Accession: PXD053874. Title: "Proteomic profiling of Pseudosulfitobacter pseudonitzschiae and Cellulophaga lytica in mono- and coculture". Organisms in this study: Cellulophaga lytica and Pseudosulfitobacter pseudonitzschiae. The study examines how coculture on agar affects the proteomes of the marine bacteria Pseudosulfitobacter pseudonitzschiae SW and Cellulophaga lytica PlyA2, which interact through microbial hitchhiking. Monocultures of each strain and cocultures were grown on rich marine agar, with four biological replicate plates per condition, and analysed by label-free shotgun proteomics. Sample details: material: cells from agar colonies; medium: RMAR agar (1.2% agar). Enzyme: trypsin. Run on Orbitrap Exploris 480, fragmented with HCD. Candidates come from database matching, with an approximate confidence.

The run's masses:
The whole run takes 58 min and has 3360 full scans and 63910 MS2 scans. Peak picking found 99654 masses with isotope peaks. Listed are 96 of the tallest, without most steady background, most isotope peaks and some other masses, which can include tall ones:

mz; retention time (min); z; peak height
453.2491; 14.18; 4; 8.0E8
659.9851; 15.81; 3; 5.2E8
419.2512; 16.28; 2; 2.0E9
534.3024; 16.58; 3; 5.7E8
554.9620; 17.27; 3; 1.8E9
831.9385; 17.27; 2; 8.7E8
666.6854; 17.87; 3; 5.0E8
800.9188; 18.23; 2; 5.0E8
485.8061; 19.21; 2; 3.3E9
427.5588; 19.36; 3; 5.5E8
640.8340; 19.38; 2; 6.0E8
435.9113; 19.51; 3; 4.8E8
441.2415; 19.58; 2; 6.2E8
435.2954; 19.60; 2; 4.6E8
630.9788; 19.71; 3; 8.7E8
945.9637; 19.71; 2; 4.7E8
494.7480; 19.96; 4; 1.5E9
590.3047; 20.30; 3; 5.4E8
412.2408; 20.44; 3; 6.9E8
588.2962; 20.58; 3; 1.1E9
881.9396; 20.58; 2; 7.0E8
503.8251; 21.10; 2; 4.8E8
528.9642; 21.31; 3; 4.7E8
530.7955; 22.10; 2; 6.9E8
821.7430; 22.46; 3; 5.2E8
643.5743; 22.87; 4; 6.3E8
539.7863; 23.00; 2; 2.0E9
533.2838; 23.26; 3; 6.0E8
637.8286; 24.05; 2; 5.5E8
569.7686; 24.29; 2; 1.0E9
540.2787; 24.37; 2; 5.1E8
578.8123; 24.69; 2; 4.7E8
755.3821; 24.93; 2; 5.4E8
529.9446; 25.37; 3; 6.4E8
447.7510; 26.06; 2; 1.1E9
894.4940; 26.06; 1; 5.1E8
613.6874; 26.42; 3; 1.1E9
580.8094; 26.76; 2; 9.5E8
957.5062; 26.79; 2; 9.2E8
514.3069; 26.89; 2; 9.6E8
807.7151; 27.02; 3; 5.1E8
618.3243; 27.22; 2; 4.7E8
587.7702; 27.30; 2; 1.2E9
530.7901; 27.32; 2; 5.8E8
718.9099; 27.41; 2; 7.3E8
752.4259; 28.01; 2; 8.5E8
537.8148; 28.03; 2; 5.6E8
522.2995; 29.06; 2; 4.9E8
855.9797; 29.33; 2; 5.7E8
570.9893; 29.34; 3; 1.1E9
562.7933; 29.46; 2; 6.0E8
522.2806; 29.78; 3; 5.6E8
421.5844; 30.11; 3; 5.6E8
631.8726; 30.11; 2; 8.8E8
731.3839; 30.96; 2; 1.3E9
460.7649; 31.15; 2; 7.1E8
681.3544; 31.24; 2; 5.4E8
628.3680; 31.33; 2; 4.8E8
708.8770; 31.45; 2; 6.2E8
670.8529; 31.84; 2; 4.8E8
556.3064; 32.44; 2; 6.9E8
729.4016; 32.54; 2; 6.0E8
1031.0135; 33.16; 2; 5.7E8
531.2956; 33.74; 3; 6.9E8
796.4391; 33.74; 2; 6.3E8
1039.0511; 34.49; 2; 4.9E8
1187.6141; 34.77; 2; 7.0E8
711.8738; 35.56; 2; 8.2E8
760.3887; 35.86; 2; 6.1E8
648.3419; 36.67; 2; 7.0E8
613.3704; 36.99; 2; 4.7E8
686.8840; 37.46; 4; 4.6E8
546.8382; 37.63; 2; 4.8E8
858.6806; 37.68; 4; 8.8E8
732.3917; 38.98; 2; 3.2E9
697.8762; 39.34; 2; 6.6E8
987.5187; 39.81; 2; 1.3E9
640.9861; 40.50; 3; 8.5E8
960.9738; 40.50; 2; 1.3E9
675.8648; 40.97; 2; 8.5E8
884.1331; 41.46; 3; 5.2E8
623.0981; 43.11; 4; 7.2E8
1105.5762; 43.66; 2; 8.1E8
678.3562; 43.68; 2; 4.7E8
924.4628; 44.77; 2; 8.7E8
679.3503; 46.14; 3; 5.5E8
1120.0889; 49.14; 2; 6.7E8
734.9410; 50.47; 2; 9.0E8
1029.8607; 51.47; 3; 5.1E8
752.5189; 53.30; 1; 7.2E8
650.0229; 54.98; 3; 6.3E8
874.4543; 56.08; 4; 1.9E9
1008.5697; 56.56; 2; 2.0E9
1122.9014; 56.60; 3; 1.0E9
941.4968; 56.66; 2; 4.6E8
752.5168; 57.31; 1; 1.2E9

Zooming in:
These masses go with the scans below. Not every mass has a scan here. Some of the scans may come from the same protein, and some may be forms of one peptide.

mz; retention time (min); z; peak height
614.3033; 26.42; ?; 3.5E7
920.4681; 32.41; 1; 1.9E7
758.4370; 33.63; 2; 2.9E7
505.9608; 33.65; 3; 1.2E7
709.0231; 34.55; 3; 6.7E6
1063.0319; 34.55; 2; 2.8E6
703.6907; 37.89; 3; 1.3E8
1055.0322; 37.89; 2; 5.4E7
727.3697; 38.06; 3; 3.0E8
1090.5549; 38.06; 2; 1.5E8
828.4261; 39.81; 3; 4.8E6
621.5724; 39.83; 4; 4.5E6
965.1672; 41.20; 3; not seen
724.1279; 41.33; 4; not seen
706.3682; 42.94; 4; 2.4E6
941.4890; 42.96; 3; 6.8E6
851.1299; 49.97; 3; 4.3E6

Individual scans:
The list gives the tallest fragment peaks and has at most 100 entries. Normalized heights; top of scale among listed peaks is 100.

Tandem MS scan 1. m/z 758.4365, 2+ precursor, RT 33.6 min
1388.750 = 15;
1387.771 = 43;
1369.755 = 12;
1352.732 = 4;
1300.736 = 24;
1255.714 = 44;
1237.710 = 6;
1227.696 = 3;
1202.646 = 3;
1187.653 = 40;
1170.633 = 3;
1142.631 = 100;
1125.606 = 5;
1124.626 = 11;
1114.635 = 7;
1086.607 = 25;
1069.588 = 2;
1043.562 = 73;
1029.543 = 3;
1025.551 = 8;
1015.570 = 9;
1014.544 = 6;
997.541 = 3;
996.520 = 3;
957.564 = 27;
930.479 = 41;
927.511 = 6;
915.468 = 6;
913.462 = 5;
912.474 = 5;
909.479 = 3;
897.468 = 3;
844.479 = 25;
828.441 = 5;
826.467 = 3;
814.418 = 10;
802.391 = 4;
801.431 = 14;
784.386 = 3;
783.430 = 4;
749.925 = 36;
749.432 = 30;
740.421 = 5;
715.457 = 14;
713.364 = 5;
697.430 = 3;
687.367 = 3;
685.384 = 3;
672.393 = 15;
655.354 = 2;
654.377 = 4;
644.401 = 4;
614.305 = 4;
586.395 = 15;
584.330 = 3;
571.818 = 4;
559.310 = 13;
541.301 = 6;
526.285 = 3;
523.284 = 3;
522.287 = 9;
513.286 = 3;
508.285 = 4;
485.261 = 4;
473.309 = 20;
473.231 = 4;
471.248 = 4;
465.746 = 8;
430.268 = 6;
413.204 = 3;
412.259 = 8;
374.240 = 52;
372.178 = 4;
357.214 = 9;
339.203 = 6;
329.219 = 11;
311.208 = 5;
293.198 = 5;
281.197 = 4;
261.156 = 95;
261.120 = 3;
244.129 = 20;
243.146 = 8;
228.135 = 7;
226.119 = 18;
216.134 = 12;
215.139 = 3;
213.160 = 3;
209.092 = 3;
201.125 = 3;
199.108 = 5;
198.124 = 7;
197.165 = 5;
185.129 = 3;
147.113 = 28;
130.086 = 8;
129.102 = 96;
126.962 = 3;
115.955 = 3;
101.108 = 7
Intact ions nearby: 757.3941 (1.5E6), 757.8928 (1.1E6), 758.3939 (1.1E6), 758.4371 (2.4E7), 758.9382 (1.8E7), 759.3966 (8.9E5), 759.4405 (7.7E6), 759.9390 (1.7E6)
Ion assignments: y1+ +K = 147.113 | y2+ +N = 261.156 | y3+ +I = 374.240 | y4+ +V = 473.309 | y5+ +L = 586.395 | y7+ +EE = 844.479 | y8+ +L = 957.564 | y9+ +E = 1086.607 | y10+ +T = 1187.653 | y11+ +L = 1300.736 | y12+ +S = 1387.771 | b2+ +KS = 216.134 | b3+ +L = 329.219 | b4+ +T = 430.268 | b5+ +E = 559.310 | b6+ +L = 672.393 | b7+ +E = 801.431 | b8+ +E = 930.479 | b8++ = 465.746 | b9+ +L = 1043.562 | b9++ = 522.287 | b10+ +V = 1142.631 | b10++ = 571.818 | b11+ +I = 1255.714 | b12+ +N = 1369.755 | b12++ = 685.384 | y1-H2O+ = 129.102 | y1-NH3+ = 130.086 | y2-H2O+ = 243.146 | y2-NH3+ = 244.129 | y3-NH3+ = 357.214 | y6-H2O+ = 697.430 | y7-H2O+ = 826.467 | y9-NH3+ = 1069.588 | y10-NH3+ = 1170.633 | b2-H2O+ = 198.124 | b2-NH3+ = 199.108 | b3-H2O+ = 311.208 | b4-H2O+ = 412.259 | b5-H2O+ = 541.301 | b6-H2O+ = 654.377 | b7-H2O+ = 783.430 | b8-H2O+ = 912.474 | b9-H2O+ = 1025.551 | b9-H2O++ = 513.286 | b10-H2O+ = 1124.626 | b10-NH3+ = 1125.606 | b11-H2O+ = 1237.710 | b12-NH3+ = 1352.732 | a1+ = 101.108 | a6+ = 644.401 | a9+ = 1015.570 | a10+ = 1114.635 | parent-H2O++ = 749.432 | parent-NH3++ = 749.925 | int SL = 201.125 | int LV = 213.160 | int LT = 215.139 | int IN = 228.135 | int ELE = 372.178 | int EELV = 471.248 | int LEEL = 485.261
Match: KSLTELEELVINK [0.99]
Source protein: DNA-directed RNA polymerase subunit alpha (rpoA, F0RF18)

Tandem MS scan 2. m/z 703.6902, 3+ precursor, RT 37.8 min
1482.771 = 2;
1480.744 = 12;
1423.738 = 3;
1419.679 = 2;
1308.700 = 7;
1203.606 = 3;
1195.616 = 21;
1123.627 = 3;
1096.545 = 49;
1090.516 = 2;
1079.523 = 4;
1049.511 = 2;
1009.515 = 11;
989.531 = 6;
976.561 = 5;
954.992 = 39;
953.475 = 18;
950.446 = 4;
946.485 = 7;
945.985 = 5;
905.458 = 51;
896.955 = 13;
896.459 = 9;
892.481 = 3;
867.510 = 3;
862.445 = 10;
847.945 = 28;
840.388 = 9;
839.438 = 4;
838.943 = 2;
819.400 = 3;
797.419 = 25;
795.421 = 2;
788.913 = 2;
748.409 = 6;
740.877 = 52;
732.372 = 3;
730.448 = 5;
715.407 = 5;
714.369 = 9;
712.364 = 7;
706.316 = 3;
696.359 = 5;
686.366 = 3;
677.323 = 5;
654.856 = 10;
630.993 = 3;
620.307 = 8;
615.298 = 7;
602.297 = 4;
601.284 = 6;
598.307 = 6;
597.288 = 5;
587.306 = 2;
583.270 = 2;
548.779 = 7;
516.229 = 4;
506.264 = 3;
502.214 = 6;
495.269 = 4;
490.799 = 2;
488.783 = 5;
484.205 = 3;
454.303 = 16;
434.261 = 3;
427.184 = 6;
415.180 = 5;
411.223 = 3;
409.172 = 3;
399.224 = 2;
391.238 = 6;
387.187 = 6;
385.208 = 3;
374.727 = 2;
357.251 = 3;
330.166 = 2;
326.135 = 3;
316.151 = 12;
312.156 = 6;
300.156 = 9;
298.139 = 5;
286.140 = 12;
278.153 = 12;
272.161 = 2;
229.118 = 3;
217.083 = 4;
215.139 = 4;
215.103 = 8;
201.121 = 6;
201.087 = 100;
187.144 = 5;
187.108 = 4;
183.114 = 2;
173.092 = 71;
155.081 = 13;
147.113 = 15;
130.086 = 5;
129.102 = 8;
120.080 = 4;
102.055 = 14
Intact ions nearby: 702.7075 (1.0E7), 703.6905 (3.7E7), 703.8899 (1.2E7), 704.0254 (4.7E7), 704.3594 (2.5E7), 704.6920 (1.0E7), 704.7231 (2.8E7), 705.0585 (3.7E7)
Ion assignments: y1+ +K = 147.113 | y2+ +M = 278.153 | y3+ +L = 391.238 | y4+ +D = 506.264 | y5+ +N = 620.307 | y6+ +K = 748.409 | y7+ +N = 862.445 | y8+ +F = 1009.515 | y9+ +S = 1096.545 | y9++ = 548.779 | y10+ +V = 1195.616 | y10++ = 598.307 | y11+ +L = 1308.700 | y11++ = 654.856 | y12+ +D = 1423.738 | y12++ = 712.364 | y13+ +G = 1480.744 | y13++ = 740.877 | y14++ +L = 797.419 | y15++ +T = 847.945 | y16++ +D = 905.458 | y17++ +V = 954.992 | b2+ +AE = 201.087 | b3+ +V = 300.156 | b4+ +D = 415.180 | b5+ +T = 516.229 | y1-H2O+ = 129.102 | y1-NH3+ = 130.086 | y5-H2O+ = 602.297 | y9-NH3+ = 1079.523 | y13-NH3++ = 732.372 | y14-NH3++ = 788.913 | y15-H2O++ = 838.943 | y15-NH3++ = 839.438 | y16-H2O++ = 896.459 | y17-H2O++ = 945.985 | y17-NH3++ = 946.485 | a2+ = 173.092 | a3+ = 272.161 | a4+ = 387.187 | int VS = 187.108 | int TL-CO = 187.144 | int EV-CO = 201.121 | int VD = 215.103 | int TL = 215.139 | int DT = 217.083 | int EV = 229.118 | int LGD = 286.140 | int VDT-H2O = 298.139 | int DTL-H2O = 312.156 | int VDT = 316.151 | int DTL = 330.166 | int GDLV = 385.208 | int LGDL = 399.224 | immonium E = 102.055 | immonium F = 120.080 | y16-H2O++ 13C = 896.955
Match: AEVDTLGDLVSFNKNDLMK [0.99]
Source protein: DNA-directed RNA polymerase subunit alpha (rpoA, F0RF18)

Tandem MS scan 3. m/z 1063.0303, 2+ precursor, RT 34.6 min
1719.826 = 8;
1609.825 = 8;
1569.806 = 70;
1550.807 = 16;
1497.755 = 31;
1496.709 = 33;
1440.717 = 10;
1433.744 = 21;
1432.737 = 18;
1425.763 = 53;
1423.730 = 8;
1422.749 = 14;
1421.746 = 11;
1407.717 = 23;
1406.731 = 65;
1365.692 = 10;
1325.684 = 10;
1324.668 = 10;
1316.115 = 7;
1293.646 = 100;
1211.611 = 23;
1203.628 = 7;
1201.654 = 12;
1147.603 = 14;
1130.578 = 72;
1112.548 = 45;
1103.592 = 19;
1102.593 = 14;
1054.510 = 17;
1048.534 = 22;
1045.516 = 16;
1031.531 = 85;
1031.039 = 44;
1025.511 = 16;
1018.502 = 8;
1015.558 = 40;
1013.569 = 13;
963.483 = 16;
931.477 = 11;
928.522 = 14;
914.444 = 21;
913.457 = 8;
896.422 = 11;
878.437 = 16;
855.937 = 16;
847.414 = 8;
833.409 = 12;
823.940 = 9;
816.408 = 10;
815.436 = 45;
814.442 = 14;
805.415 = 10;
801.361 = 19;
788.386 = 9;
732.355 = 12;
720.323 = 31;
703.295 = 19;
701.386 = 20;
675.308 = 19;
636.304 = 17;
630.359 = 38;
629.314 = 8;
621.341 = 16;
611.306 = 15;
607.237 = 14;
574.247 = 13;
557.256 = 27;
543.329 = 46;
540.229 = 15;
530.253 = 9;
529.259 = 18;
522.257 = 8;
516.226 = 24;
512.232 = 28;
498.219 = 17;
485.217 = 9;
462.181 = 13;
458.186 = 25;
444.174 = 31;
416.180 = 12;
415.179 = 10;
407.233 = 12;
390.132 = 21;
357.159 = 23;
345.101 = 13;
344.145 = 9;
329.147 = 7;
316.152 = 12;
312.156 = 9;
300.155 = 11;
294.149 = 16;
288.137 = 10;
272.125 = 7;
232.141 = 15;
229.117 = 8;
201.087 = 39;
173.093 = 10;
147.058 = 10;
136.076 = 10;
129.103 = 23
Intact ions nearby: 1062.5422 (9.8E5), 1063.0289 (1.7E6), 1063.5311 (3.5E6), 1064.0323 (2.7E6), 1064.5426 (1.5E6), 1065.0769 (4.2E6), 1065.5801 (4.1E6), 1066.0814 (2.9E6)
Compared with scan 2, the neutral mass is about 16.00 Da heavier. The peaks in common include that scan's b2+, b3+, b4+ and b5+. Shifted by that mass: scan 2's y2+ to 294.149, y3+ to 407.233, y4+ to 522.257, y5+ to 636.304, y7+ to 878.437.
Ion assignments: y2+ +M[Oxidation]K = 294.149 | y3+ +L = 407.233 | y4+ +D = 522.257 | y5+ +N = 636.304 | y7+ +NK = 878.437 | y8+ +F = 1025.511 | y9+ +S = 1112.548 | y10+ +V = 1211.611 | y14+ = 1609.825 | y14++ = 805.415 | y15++ +T = 855.937 | y16++ +D = 913.457 | b2+ +AE = 201.087 | b3+ +V = 300.155 | b4+ +D = 415.179 | b5+ +T = 516.226 | b6+ +L = 629.314 | b8+ +GD = 801.361 | b9+ +L = 914.444 | y1-H2O+ = 129.103 | y7-CH4SO+ = 814.442 | y10-CH4SO+ = 1147.603 | y13-CH4SO+ = 1432.737 | y15-CH4SO++ = 823.940 | y15-NH3++ = 847.414 | y18-H2O++ = 1018.502 | b5-H2O+ = 498.219 | b6-H2O+ = 611.306 | b9-H2O+ = 896.422 | a2+ = 173.093 | parent-NH3++ = 1054.510 | int VDT = 316.152 | int EVD = 344.145 | y13-CH4SO+ 13C = 1433.744
Match: AEVDTLGDLVSFNKNDLM[Oxidation]K [0.99]
Source protein: DNA-directed RNA polymerase subunit alpha (rpoA, F0RF18)

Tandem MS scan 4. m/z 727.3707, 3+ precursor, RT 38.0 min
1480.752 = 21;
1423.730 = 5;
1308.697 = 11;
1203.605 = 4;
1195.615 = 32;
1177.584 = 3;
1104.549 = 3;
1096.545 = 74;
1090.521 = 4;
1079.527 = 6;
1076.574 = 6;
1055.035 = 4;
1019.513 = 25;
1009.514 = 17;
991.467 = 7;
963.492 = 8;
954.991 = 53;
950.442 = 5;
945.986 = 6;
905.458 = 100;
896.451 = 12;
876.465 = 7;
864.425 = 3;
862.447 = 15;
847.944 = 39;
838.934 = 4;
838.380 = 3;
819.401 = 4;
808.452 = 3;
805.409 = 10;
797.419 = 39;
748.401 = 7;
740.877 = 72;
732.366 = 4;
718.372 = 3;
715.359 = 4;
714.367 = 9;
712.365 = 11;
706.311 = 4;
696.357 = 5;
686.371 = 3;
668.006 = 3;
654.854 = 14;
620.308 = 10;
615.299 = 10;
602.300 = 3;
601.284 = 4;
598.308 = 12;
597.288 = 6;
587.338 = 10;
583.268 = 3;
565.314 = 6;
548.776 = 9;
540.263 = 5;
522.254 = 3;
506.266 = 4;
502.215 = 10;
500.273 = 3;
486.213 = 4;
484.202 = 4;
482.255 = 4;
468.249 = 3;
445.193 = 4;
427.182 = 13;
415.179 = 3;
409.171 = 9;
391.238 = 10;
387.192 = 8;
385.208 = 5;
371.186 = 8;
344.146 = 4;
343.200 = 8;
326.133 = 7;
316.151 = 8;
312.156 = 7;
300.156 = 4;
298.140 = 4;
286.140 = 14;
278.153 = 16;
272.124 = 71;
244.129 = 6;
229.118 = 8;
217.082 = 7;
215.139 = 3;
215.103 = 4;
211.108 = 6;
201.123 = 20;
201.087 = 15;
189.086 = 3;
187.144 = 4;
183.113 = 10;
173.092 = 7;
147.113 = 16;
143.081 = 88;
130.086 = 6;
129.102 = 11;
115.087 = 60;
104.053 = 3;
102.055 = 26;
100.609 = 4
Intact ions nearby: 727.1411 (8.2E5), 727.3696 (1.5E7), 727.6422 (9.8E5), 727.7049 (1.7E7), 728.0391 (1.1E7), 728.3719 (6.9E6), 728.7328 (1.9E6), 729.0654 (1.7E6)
Relative to scan 2, the neutral mass is about 71.04 Da heavier. Recurring here: that scan's y12+, y12++, y13+, y13++, y14++, y15++, y16++ and y17++. Shifted by that mass: scan 2's b2+ to 272.124 (b3+ here).
Ion assignments: y1+ +K = 147.113 | y2+ +M = 278.153 | y3+ +L = 391.238 | y4+ +D = 506.266 | y5+ +N = 620.308 | y6+ +K = 748.401 | y7+ +N = 862.447 | y8+ +F = 1009.514 | y9+ +S = 1096.545 | y9++ = 548.776 | y10+ +V = 1195.615 | y10++ = 598.308 | y11+ +L = 1308.697 | y11++ = 654.854 | y12+ +D = 1423.730 | y12++ = 712.365 | y13+ +G = 1480.752 | y13++ = 740.877 | y14++ +L = 797.419 | y15++ +T = 847.944 | y16++ +D = 905.458 | y17++ +V = 954.991 | y18++ +E = 1019.513 | y19++ +A = 1055.035 | b2+ +AA = 143.081 | b3+ +E = 272.124 | y1-H2O+ = 129.102 | y1-NH3+ = 130.086 | y5-H2O+ = 602.300 | y9-NH3+ = 1079.527 | y9-NH3++ = 540.263 | y13-NH3++ = 732.366 | y15-H2O++ = 838.934 | y16-H2O++ = 896.451 | y17-H2O++ = 945.986 | a2+ = 115.087 | a3+ = 244.129 | int AE-CO = 173.092 | int TL-CO = 187.144 | int DT-CO = 189.086 | int AE = 201.087 | int EV-CO = 201.123 | int EV-H2O = 211.108 | int VD = 215.103 | int TL = 215.139 | int DT = 217.082 | int EV = 229.118 | int LGD = 286.140 | int VDT-H2O = 298.140 | int AEV = 300.156 | int VDT = 316.151 | int EVD-H2O = 326.133 | int EVD = 344.146 | int GDLV = 385.208 | int AEVD = 415.179 | int EVDT = 445.193 | immonium E = 102.055 | immonium M = 104.053
Match: AAEVDTLGDLVSFNKNDLMK [0.99]
Source protein: DNA-directed RNA polymerase subunit alpha (rpoA, F0RF18)

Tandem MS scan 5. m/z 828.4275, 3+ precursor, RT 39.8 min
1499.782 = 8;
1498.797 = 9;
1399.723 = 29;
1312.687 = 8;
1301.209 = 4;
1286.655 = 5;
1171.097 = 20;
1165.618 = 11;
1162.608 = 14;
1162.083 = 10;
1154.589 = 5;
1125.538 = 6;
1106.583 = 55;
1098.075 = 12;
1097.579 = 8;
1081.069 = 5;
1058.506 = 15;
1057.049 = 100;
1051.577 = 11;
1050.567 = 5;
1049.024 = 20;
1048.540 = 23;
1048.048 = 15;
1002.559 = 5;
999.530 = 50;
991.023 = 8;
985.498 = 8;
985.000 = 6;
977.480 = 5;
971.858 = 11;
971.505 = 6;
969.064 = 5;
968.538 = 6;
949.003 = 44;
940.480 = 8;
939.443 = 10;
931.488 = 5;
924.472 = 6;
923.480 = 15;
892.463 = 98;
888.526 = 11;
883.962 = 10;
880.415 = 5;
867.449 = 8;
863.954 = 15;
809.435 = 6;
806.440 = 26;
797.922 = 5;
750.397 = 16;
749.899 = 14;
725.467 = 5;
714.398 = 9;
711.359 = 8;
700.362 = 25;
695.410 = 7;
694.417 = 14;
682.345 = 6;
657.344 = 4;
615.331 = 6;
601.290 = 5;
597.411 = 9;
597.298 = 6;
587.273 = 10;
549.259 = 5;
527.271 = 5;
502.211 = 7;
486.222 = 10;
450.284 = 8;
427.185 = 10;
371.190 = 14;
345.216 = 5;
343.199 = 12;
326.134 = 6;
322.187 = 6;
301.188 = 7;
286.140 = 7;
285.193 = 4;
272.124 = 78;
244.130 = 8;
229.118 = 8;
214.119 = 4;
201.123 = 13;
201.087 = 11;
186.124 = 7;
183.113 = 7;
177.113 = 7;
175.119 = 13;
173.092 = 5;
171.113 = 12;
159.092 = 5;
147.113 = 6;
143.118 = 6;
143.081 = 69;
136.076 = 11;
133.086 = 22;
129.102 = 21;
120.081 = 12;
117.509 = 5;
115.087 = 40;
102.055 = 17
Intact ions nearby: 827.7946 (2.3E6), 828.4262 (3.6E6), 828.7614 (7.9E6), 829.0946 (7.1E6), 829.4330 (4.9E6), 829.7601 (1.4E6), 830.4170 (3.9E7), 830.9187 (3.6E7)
Compared with scan 4, the neutral mass is about 303.17 Da heavier. Recurring here: scan 4's b2+ and b3+. Shifted by that mass: that scan's y1+ to 450.284 (y3+ here), y3+ to 694.417 (y5+ here), y4+ to 809.435 (y6+ here), y5+ to 923.480 (y7+ here), y6+ to 1051.577 (y8+ here).
Ion assignments: y1+ +R = 175.119 | y2+ +F = 322.187 | y3+ +K = 450.284 | y5+ +LM = 694.417 | y6+ +D = 809.435 | y7+ +N = 923.480 | y8+ +K = 1051.577 | y9+ +N = 1165.618 | y10+ +F = 1312.687 | y11+ +S = 1399.723 | y12+ +V = 1498.797 | y12++ = 749.899 | y13++ +L = 806.440 | y14++ +D = 863.954 | y15++ +G = 892.463 | y16++ +L = 949.003 | y17++ +T = 999.530 | y18++ +D = 1057.049 | y19++ +V = 1106.583 | y20++ +E = 1171.097 | b2+ +AA = 143.081 | b3+ +E = 272.124 | b4+ +V = 371.190 | b5+ +D = 486.222 | b6+ +T = 587.273 | b7+ +L = 700.362 | b10+ +GDL = 985.498 | y13-NH3++ = 797.922 | y15-NH3++ = 883.962 | y16-NH3++ = 940.480 | y17-NH3++ = 991.023 | y18-H2O++ = 1048.048 | y18-NH3++ = 1048.540 | y19-H2O++ = 1097.579 | y19-NH3++ = 1098.075 | y20-H2O++ = 1162.083 | b7-H2O+ = 682.345 | a2+ = 115.087 | a3+ = 244.130 | a4+ = 343.199 | int LG-CO = 143.118 | int LG = 171.113 | int AE-CO = 173.092 | int AE = 201.087 | int EV-CO = 201.123 | int EV = 229.118 | int LGD = 286.140 | immonium E = 102.055 | immonium F = 120.081 | y12++ 13C = 750.397
Match: AAEVDTLGDLVSFNKNDLMKFR [0.99]
Source protein: DNA-directed RNA polymerase subunit alpha (rpoA, F0RF18)

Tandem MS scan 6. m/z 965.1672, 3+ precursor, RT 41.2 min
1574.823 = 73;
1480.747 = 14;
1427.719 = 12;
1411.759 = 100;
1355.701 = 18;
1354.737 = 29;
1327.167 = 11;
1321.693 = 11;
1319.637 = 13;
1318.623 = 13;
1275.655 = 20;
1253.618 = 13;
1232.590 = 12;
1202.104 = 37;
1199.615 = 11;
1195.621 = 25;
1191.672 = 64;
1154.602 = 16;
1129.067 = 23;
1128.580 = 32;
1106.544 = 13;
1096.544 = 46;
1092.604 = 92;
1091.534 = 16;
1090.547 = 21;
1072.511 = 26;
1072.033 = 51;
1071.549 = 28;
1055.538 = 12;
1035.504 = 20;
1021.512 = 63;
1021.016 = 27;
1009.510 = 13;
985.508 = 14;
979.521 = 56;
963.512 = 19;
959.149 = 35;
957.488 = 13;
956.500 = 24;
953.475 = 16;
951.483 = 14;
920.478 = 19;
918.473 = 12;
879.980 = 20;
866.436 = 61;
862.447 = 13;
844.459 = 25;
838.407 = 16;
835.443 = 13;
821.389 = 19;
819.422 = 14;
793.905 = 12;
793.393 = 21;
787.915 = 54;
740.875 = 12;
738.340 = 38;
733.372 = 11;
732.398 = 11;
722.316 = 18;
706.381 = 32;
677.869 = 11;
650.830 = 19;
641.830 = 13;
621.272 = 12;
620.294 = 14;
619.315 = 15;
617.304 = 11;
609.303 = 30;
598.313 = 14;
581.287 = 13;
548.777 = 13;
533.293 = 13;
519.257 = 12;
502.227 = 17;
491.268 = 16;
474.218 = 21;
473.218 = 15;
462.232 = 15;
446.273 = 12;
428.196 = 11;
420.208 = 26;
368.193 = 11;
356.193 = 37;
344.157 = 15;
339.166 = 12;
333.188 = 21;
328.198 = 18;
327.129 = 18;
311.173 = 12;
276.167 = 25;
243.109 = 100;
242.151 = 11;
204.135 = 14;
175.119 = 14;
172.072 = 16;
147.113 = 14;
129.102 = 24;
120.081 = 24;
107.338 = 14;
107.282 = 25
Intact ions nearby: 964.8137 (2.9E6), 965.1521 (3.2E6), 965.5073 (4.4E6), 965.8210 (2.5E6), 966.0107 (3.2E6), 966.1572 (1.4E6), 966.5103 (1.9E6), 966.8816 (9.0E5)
Relative to scan 4, the neutral mass is about 713.39 Da heavier. Shared peaks include that scan's y7+, y8+, y9+, y9++, y10+, y10++, y13+ and y13++. Moved by the same mass: that scan's b3+ to 985.508 (b9+ here).
Ion assignments: y1+ +K = 147.113 | y7+ = 862.447 | y8+ +F = 1009.510 | y9+ +S = 1096.544 | y9++ = 548.777 | y10+ +V = 1195.621 | y10++ = 598.313 | y13+ +GDL = 1480.747 | y13++ = 740.875 | y20++ = 1090.547 | y21++ +K = 1154.602 | b4+ = 473.218 | b9+ = 985.508 | b11+ +VD = 1199.615 | b12++ +T = 650.830 | b15++ +LGD = 793.393 | y1-H2O+ = 129.102 | b12-H2O++ = 641.830 | b21-H2O++ = 1128.580 | b21-NH3++ = 1129.067 | parent-H2O+++ = 959.149 | immonium F = 120.081
Match: ALNC[+71.0371]LKAAEVDTLGDLVSFNKNDLMK [0.90]
Source protein: DNA-directed RNA polymerase subunit alpha (rpoA, F0RF18)
Probably co-isolated: GNALYGYVILKEFGETR/2 at m/z 965.51, with b2+ = 172.072 | y1+ = 175.119 | b3+ = 243.109 | y2+ = 276.167 | b4+ = 356.193 | y4+ = 462.232 | b5+ = 519.257 | y5+ = 609.303 | y6+ = 738.340 | b8+ = 838.407 | y7+ = 866.436 | y8+ = 979.521 | y9+ = 1092.604 | y10+ = 1191.672 | y11+ = 1354.737 | y12+ = 1411.759 | y13+ = 1574.823

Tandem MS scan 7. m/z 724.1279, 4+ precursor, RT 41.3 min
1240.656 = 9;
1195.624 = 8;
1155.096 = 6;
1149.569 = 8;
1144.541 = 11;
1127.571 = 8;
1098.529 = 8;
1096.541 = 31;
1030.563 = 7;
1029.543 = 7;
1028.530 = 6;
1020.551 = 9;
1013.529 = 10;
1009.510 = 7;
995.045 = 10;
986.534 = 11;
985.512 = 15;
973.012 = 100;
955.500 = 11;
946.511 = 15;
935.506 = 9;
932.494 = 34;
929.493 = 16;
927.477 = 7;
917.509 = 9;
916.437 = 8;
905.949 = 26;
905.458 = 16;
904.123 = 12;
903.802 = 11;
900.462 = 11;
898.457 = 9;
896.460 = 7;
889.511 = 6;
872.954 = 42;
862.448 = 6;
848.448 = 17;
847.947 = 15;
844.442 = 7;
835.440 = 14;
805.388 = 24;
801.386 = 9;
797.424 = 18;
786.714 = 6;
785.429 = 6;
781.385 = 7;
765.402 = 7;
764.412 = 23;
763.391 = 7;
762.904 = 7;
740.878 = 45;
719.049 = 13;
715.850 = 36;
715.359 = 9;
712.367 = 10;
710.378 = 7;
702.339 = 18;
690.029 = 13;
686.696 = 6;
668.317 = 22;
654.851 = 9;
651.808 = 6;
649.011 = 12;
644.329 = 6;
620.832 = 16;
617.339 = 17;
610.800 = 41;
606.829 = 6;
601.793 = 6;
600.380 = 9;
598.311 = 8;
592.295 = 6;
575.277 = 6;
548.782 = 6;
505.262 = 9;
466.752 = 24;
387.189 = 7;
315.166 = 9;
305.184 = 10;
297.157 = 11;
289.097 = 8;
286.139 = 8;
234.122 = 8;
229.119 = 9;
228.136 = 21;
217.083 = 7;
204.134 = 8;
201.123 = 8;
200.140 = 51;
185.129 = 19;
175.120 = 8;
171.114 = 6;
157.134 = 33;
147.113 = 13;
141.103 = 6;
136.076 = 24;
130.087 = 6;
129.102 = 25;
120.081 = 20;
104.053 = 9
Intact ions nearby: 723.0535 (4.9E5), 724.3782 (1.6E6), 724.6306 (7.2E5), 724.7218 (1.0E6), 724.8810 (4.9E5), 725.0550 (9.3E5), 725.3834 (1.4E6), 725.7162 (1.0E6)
Same neutral mass as scan 6, in a different charge state and at about the same time. The peaks in common include that scan's y1+, y7+, y8+, y9+, y9++, y10+, y10++ and y13++.
Ion assignments: y1+ +K = 147.113 | y7+ = 862.448 | y8+ +F = 1009.510 | y8++ = 505.262 | y9+ +S = 1096.541 | y9++ = 548.782 | y10+ +V = 1195.624 | y10++ = 598.311 | y11++ +L = 654.851 | y12++ +D = 712.367 | y13++ +G = 740.878 | y14++ +L = 797.424 | y15++ +T = 847.947 | y16++ +D = 905.458 | y24+++ = 903.802 | b2+ +AL = 185.129 | b7+ = 785.429 | b9+ +AE = 985.512 | y1-H2O+ = 129.102 | y1-NH3+ = 130.087 | y7-H2O+ = 844.442 | y16-H2O++ = 896.460 | a2+ = 157.134 | int LGD = 286.139 | int DTLG = 387.189 | immonium M = 104.053 | immonium F = 120.081 | y15++ 13C = 848.448
Match: ALNC[+71.0371]LKAAEVDTLGDLVSFNKNDLMK [0.90]
Source protein: DNA-directed RNA polymerase subunit alpha (rpoA, F0RF18)

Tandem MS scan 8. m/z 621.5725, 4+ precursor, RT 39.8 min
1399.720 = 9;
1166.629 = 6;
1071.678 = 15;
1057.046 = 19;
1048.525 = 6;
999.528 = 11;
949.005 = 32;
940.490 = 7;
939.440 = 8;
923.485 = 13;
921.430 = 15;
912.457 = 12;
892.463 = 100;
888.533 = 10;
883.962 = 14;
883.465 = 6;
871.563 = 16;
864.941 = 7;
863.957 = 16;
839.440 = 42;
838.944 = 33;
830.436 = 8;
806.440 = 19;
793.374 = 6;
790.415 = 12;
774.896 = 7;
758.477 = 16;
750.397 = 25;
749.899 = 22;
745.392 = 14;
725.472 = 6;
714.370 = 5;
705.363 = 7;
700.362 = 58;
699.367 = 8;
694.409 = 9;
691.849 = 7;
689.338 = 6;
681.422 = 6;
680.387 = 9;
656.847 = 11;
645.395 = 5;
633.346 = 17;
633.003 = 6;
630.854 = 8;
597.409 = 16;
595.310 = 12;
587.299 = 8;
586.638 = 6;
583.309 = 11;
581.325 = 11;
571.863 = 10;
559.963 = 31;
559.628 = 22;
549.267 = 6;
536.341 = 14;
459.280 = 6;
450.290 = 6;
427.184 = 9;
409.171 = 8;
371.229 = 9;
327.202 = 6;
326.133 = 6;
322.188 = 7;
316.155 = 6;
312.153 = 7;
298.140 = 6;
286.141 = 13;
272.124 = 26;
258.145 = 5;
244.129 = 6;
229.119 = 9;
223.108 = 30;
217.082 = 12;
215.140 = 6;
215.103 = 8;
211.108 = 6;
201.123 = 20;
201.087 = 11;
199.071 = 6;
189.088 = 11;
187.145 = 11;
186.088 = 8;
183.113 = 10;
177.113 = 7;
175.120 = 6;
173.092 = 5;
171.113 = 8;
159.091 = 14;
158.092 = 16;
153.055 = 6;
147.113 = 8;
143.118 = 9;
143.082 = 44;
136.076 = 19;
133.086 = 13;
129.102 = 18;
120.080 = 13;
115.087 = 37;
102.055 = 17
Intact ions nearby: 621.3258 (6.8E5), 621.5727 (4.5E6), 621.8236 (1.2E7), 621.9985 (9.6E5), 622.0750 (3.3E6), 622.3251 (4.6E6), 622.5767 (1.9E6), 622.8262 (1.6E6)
The same neutral mass as scan 5, in a different charge state and at about the same time. The peaks in common include scan 5's y11+, y12++, y13++, y14++, y15++, y16++, y17++ and y18++.
Ion assignments: y1+ +R = 175.120 | y2+ +F = 322.188 | y4+ +MK = 581.325 | y5+ +L = 694.409 | y7+ +ND = 923.485 | y9++ +NK = 583.309 | y10++ +F = 656.847 | y11+ +S = 1399.720 | y12++ +V = 749.899 | y13++ +L = 806.440 | y14++ +D = 863.957 | y15++ +G = 892.463 | y15+++ = 595.310 | y16++ +L = 949.005 | y16+++ = 633.003 | y17++ +T = 999.528 | y18++ +D = 1057.046 | b2+ +AA = 143.082 | b3+ +E = 272.124 | y1-NH3+ = 158.092 | y11-NH3++ = 691.849 | y15-H2O++ = 883.465 | y16-NH3++ = 940.490 | y18-NH3++ = 1048.525 | a2+ = 115.087 | a3+ = 244.129 | int LG-CO = 143.118 | int LG = 171.113 | int AE-CO = 173.092 | int TL-CO = 187.145 | int DT-CO = 189.088 | int DT-H2O = 199.071 | int AE = 201.087 | int EV-CO = 201.123 | int EV-H2O = 211.108 | int VD = 215.103 | int TL = 215.140 | int DT = 217.082 | int EV = 229.119 | int LGD = 286.141 | immonium E = 102.055 | immonium F = 120.080 | y12++ 13C = 750.397
Match: AAEVDTLGDLVSFNKNDLMKFR [0.99]
Source protein: DNA-directed RNA polymerase subunit alpha (rpoA, F0RF18)

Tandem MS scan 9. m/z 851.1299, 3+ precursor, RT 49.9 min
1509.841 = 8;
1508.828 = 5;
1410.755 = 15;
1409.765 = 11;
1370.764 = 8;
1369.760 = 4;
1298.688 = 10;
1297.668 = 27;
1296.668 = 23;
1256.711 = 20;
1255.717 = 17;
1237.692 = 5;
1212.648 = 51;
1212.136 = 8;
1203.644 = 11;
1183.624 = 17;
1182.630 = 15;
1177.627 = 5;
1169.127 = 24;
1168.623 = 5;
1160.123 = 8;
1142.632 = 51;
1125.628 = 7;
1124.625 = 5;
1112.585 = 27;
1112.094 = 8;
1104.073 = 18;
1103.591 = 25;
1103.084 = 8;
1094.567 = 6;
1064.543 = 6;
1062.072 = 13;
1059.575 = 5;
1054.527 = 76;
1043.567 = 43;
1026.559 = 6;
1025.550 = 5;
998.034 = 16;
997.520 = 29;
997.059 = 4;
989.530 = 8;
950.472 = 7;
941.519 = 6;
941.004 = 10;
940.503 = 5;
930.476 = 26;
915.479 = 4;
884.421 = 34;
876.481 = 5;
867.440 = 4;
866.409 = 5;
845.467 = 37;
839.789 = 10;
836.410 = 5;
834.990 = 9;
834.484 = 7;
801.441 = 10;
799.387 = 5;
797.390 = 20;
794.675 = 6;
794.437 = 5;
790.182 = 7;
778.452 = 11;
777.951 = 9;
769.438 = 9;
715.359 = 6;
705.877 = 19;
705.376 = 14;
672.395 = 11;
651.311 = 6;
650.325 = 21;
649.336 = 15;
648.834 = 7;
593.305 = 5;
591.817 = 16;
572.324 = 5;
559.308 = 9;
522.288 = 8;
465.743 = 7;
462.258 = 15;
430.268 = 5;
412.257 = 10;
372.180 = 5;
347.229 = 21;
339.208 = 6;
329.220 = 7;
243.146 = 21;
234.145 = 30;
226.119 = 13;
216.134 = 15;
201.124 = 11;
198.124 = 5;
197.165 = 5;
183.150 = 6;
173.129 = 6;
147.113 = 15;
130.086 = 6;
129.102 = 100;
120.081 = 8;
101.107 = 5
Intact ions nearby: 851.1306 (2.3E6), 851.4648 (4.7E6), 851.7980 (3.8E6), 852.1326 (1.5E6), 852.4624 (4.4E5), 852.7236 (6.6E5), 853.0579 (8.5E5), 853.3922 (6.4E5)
Against scan 1, this peptide measures about 1035.51 Da heavier. Recurring here: that scan's b8+, b8++, b9+, b9++, b10+, b11+, b12+ and y1+. Moved by the same mass: scan 1's y2+ to 1296.668 (y12+ here), y3+ to 1409.765 (y13+ here), y4+ to 1508.828 (y14+ here).
Ion assignments: y1+ +K = 147.113 | y2+ +S = 234.145 | y3+ +L = 347.229 | y4+ +D = 462.258 | y5+ +M = 593.305 | y6+ +G = 650.325 | y7+ +F = 797.390 | y8+ +S = 884.421 | y9+ +L = 997.520 | y10+ +G = 1054.527 | y11+ +K = 1182.630 | y11++ = 591.817 | y12+ +N = 1296.668 | y12++ = 648.834 | y13+ +I = 1409.765 | y13++ = 705.376 | y14+ +V = 1508.828 | y17++ +EEL = 940.503 | y20++ +TEL = 1112.094 | y21++ +L = 1168.623 | y22++ +S = 1212.136 | b2+ +KS = 216.134 | b3+ +L = 329.220 | b4+ +T = 430.268 | b5+ +E = 559.308 | b6+ +L = 672.395 | b7+ +E = 801.441 | b8+ +E = 930.476 | b8++ = 465.743 | b9+ +L = 1043.567 | b9++ = 522.288 | b10+ +V = 1142.632 | b11+ +I = 1255.717 | b12+ +N = 1369.760 | b14++ +KG = 777.951 | b15++ +L = 834.484 | b20++ = 1103.084 | y1-H2O+ = 129.102 | y1-NH3+ = 130.086 | y8-H2O+ = 866.409 | y20-NH3++ = 1103.591 | y21-NH3++ = 1160.123 | y22-NH3++ = 1203.644 | b2-H2O+ = 198.124 | b4-H2O+ = 412.257 | b9-H2O+ = 1025.550 | b10-H2O+ = 1124.625 | b11-H2O+ = 1237.692 | b14-NH3++ = 769.438 | b20-NH3++ = 1094.567 | a1+ = 101.107 | parent-NH3+++ = 845.467 | int SL-CO = 173.129 | int SL = 201.124 | int NK = 243.146 | int ELE = 372.180 | immonium F = 120.081 | y13++ 13C = 705.877 | b14++ 13C = 778.452 | b15++ 13C = 834.990 | b9-H2O+ 13C = 1026.559 | b10-H2O+ 13C = 1125.628 | y11+ 13C = 1183.624 | b11+ 13C = 1256.711 | y12+ 13C = 1297.668 | y14+ 13C = 1509.841
Match: KSLTELEELVINKGLSFGMDLSK [0.99]
Source protein: DNA-directed RNA polymerase subunit alpha (rpoA, F0RF18)

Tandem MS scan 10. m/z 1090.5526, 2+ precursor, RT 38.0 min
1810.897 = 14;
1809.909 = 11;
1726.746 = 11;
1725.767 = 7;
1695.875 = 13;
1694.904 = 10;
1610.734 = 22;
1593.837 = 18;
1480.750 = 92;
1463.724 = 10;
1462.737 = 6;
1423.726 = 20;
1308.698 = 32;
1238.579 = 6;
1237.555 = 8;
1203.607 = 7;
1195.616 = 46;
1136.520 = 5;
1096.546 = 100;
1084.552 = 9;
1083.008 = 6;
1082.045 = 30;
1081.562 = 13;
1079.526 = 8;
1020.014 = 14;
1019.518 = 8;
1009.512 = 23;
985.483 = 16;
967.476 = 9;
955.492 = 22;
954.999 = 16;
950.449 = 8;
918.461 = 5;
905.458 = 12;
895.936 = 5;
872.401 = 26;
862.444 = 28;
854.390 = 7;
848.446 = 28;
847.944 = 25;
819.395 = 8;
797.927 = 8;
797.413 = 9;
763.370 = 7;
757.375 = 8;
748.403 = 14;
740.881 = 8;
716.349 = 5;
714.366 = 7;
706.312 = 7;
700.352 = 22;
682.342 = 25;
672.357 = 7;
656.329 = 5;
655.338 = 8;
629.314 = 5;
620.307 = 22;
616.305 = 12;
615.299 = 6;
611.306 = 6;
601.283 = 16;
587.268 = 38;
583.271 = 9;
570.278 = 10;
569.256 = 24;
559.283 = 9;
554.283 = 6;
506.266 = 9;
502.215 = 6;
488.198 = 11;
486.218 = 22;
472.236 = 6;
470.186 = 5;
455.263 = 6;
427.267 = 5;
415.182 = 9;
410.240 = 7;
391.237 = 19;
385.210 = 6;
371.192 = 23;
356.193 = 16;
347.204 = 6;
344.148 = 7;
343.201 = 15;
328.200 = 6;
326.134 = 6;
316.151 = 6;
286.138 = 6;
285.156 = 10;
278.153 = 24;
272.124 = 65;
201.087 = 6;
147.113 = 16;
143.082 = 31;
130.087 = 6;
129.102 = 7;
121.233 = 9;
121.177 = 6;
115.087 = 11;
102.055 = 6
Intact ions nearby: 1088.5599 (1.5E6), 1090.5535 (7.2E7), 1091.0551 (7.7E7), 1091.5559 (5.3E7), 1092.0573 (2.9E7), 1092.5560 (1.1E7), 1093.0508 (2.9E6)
Same neutral mass as scan 4, at another charge and at about the same time. The peaks in common include that scan's y12+, y13+, y13++, y14++, y15++, y16++, y17++ and y18++.
Ion assignments: y1+ +K = 147.113 | y2+ +M = 278.153 | y3+ +L = 391.237 | y4+ +D = 506.266 | y5+ +N = 620.307 | y6+ +K = 748.403 | y7+ +N = 862.444 | y8+ +F = 1009.512 | y9+ +S = 1096.546 | y10+ +V = 1195.616 | y11+ +L = 1308.698 | y12+ +D = 1423.726 | y13+ +G = 1480.750 | y13++ = 740.881 | y14+ +L = 1593.837 | y14++ = 797.413 | y15++ +T = 847.944 | y16+ +D = 1809.909 | y16++ = 905.458 | y17++ +V = 954.999 | y18++ +E = 1019.518 | b2+ +AA = 143.082 | b3+ +E = 272.124 | b4+ +V = 371.192 | b5+ +D = 486.218 | b6+ +T = 587.268 | b7+ +L = 700.352 | b8+ +G = 757.375 | b9+ +D = 872.401 | b10+ +L = 985.483 | b11+ +V = 1084.552 | y1-H2O+ = 129.102 | y1-NH3+ = 130.087 | y9-NH3+ = 1079.526 | y13-H2O+ = 1462.737 | y13-NH3+ = 1463.724 | b6-H2O+ = 569.256 | b7-H2O+ = 682.342 | b9-H2O+ = 854.390 | b10-H2O+ = 967.476 | a2+ = 115.087 | a4+ = 343.201 | a7+ = 672.357 | parent-NH3++ = 1082.045 | int AE = 201.087 | int LGD = 286.138 | int VDT = 316.151 | int EVD-H2O = 326.134 | int EVD = 344.148 | int GDLV = 385.210 | int AEVD = 415.182 | immonium E = 102.055 | y15++ 13C = 848.446 | y17++ 13C = 955.492 | y18++ 13C = 1020.014 | y16+ 13C = 1810.897
Match: AAEVDTLGDLVSFNKNDLMK [0.99]
Source protein: DNA-directed RNA polymerase subunit alpha (rpoA, F0RF18)
Probably co-isolated: LGNAVDPFETMNQFGPDATR/2 at m/z 1090.51, with b3+ = 285.156 | y3+ = 347.204 | b4+ = 356.193 | b5+ = 455.263 | y5+ = 559.283 | y6+ = 616.305 | y7+ = 763.370 | y10+ = 1136.520 | y14+ = 1610.734

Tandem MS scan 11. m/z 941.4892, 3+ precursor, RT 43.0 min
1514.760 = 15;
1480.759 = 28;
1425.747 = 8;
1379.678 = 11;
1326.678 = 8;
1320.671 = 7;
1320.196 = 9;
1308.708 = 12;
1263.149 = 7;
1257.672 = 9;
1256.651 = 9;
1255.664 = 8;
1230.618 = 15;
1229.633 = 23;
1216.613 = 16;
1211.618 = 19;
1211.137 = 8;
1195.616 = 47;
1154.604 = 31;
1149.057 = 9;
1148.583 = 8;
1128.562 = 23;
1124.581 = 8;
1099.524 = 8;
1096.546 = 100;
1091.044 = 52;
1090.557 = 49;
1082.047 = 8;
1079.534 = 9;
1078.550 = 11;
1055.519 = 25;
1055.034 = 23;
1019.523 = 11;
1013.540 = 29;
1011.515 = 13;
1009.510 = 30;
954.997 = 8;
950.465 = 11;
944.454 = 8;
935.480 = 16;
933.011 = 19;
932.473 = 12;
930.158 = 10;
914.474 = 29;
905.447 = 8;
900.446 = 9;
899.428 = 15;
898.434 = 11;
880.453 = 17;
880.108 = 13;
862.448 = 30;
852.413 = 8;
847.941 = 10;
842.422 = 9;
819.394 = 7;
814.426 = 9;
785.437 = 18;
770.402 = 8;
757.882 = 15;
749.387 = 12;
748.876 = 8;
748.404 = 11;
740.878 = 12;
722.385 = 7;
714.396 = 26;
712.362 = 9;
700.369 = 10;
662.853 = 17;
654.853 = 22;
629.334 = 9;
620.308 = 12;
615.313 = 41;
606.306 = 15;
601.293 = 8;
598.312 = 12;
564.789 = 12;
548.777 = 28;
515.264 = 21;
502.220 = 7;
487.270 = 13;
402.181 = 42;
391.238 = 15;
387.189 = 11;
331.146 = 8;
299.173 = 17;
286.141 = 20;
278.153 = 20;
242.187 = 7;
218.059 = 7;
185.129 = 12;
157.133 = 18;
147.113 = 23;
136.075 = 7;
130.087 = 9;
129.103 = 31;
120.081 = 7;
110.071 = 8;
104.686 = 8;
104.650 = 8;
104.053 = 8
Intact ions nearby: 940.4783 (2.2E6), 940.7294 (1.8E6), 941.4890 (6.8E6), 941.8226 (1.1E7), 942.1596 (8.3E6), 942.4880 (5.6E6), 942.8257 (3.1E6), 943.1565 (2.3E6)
Against scan 6, the neutral mass is about 71.03 Da lighter. The peaks in common include that scan's y9+, y9++, y10+, y10++, y13+, y13++, y20++ and y21++. Moved by the same mass, divided by the ion's charge: scan 6's b4+ to 402.181, b9+ to 914.474, b11+ to 1128.562, b12++ to 615.313, b15++ to 757.882.
Ion assignments: y1+ +K = 147.113 | y2+ +M = 278.153 | y3+ +L = 391.238 | y5+ +ND = 620.308 | y6+ +K = 748.404 | y7+ +N = 862.448 | y8+ +F = 1009.510 | y9+ +S = 1096.546 | y9++ = 548.777 | y10+ +V = 1195.616 | y10++ = 598.312 | y11+ +L = 1308.708 | y11++ = 654.853 | y12++ +D = 712.362 | y13+ +G = 1480.759 | y13++ = 740.878 | y15++ +TL = 847.941 | y16++ +D = 905.447 | y17++ +V = 954.997 | y18++ +E = 1019.523 | y19++ +A = 1055.034 | y20++ +A = 1090.557 | y21++ +K = 1154.604 | y22++ +L = 1211.137 | y24+++ +NC = 880.108 | b2+ +AL = 185.129 | b3+ +N = 299.173 | b4+ +C = 402.181 | b5+ +L = 515.264 | b7+ +KA = 714.396 | b8+ +A = 785.437 | b9+ +E = 914.474 | b10+ +V = 1013.540 | b11+ +D = 1128.562 | b11++ = 564.789 | b12+ +T = 1229.633 | b12++ = 615.313 | b14++ +LG = 700.369 | b15+ +D = 1514.760 | b15++ = 757.882 | b16++ +L = 814.426 | b23++ = 1216.613 | y1-H2O+ = 129.103 | y1-NH3+ = 130.087 | y9-H2O+ = 1078.550 | y9-NH3+ = 1079.534 | y20-NH3++ = 1082.047 | b12-H2O+ = 1211.618 | b12-H2O++ = 606.306 | b13-H2O++ = 662.853 | b15-H2O++ = 748.876 | a2+ = 157.133 | a5+ = 487.270 | parent-H2O+++ = 935.480 | int NC = 218.059 | int LK = 242.187 | int LGD = 286.141 | int LNC = 331.146 | int DTLG = 387.189 | immonium M = 104.053 | immonium F = 120.081
Match: ALNCLKAAEVDTLGDLVSFNKNDLMK [0.90]
Source protein: DNA-directed RNA polymerase subunit alpha (rpoA, F0RF18)

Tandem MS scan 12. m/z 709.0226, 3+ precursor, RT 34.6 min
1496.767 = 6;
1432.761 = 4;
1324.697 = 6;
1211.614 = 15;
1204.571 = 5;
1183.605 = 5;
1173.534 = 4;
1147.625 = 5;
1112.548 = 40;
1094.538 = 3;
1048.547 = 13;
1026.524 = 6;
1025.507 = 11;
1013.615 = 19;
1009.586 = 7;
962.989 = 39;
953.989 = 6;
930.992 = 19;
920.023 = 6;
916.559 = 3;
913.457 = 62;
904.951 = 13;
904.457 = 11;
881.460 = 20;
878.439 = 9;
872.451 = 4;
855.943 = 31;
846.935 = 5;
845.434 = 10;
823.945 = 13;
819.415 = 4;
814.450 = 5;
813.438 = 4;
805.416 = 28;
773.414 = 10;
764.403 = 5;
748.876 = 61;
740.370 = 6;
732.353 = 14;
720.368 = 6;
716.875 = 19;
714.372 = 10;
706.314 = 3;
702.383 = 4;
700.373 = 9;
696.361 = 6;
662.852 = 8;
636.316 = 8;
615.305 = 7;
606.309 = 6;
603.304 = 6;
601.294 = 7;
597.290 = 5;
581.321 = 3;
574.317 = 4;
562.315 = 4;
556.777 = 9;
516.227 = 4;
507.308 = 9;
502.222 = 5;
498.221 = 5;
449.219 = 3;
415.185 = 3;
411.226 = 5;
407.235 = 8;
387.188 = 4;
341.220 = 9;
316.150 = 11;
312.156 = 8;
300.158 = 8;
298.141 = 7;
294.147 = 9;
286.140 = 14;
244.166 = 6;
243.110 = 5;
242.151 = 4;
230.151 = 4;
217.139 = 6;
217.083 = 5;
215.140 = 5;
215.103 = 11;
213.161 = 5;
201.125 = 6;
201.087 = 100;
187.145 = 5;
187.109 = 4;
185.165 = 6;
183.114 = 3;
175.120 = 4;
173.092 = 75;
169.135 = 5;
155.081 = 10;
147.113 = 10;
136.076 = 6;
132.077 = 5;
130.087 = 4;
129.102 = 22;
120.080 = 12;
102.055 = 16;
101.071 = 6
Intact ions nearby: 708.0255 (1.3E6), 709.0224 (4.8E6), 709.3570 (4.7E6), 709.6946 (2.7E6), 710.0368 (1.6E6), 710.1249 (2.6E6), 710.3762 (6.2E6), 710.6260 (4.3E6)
The same neutral mass as scan 3, at another charge and at about the same time. Shared peaks include that scan's y3+, y7+, y8+, y9+, y10+, y14++, y15++ and y16++.
Ion assignments: y1+ +K = 147.113 | y2+ +M[Oxidation] = 294.147 | y3+ +L = 407.235 | y6+ +KND = 764.403 | y7+ +N = 878.439 | y8+ +F = 1025.507 | y9+ +S = 1112.548 | y9++ = 556.777 | y10+ +V = 1211.614 | y10++ = 606.309 | y11+ +L = 1324.697 | y11++ = 662.852 | y12++ +D = 720.368 | y13+ +G = 1496.767 | y13++ = 748.876 | y14++ +L = 805.416 | y15++ +T = 855.943 | y16++ +D = 913.457 | y17++ +V = 962.989 | b2+ +AE = 201.087 | b3+ +V = 300.158 | b4+ +D = 415.185 | b5+ +T = 516.227 | y1-H2O+ = 129.102 | y1-NH3+ = 130.087 | y2-CH4SO+ = 230.151 | y7-CH4SO+ = 814.450 | y9-CH4SO+ = 1048.547 | y9-H2O+ = 1094.538 | y13-CH4SO++ = 716.875 | y13-NH3++ = 740.370 | y14-CH4SO++ = 773.414 | y15-CH4SO++ = 823.945 | y15-H2O++ = 846.935 | y16-CH4SO++ = 881.460 | y16-H2O++ = 904.457 | y16-NH3++ = 904.951 | y17-CH4SO++ = 930.992 | y17-H2O++ = 953.989 | b5-H2O+ = 498.221 | a2+ = 173.092 | a4+ = 387.188 | int LV-CO = 185.165 | int VS = 187.109 | int TL-CO = 187.145 | int LV = 213.161 | int VD = 215.103 | int TL = 215.140 | int DT = 217.083 | int LGD = 286.140 | int VDT-H2O = 298.141 | int VDT = 316.150 | immonium E = 102.055 | immonium F = 120.080
Match: AEVDTLGDLVSFNKNDLM[Oxidation]K [0.99]
Source protein: DNA-directed RNA polymerase subunit alpha (rpoA, F0RF18)

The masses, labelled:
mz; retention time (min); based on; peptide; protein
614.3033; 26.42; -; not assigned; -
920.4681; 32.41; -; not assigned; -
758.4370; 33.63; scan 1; KSLTELEELVINK; rpoA
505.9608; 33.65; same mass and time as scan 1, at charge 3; KSLTELEELVINK; rpoA
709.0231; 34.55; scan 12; AEVDTLGDLVSFNKNDLM[Oxidation]K; rpoA
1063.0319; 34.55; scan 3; AEVDTLGDLVSFNKNDLM[Oxidation]K; rpoA
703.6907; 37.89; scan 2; AEVDTLGDLVSFNKNDLMK; rpoA
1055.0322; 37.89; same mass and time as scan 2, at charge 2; AEVDTLGDLVSFNKNDLMK; rpoA
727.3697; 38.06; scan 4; AAEVDTLGDLVSFNKNDLMK; rpoA
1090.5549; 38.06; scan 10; AAEVDTLGDLVSFNKNDLMK; rpoA
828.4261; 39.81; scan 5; AAEVDTLGDLVSFNKNDLMKFR; rpoA
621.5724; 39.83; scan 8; AAEVDTLGDLVSFNKNDLMKFR; rpoA
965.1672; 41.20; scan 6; ALNC[+71.0371]LKAAEVDTLGDLVSFNKNDLMK; rpoA
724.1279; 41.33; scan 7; ALNC[+71.0371]LKAAEVDTLGDLVSFNKNDLMK; rpoA
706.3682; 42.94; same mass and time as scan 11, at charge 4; ALNCLKAAEVDTLGDLVSFNKNDLMK; rpoA
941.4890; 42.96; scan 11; ALNCLKAAEVDTLGDLVSFNKNDLMK; rpoA
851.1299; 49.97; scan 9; KSLTELEELVINKGLSFGMDLSK; rpoA

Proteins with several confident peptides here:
- Scans 1, 2, 3, 4, 5, 6, 7, 8, 9, 10, 11 and 12: 6 peptides of DNA-directed RNA polymerase subunit alpha (rpoA, F0RF18). These scans cover residues 270-297 and 302-324 of its 330 residues.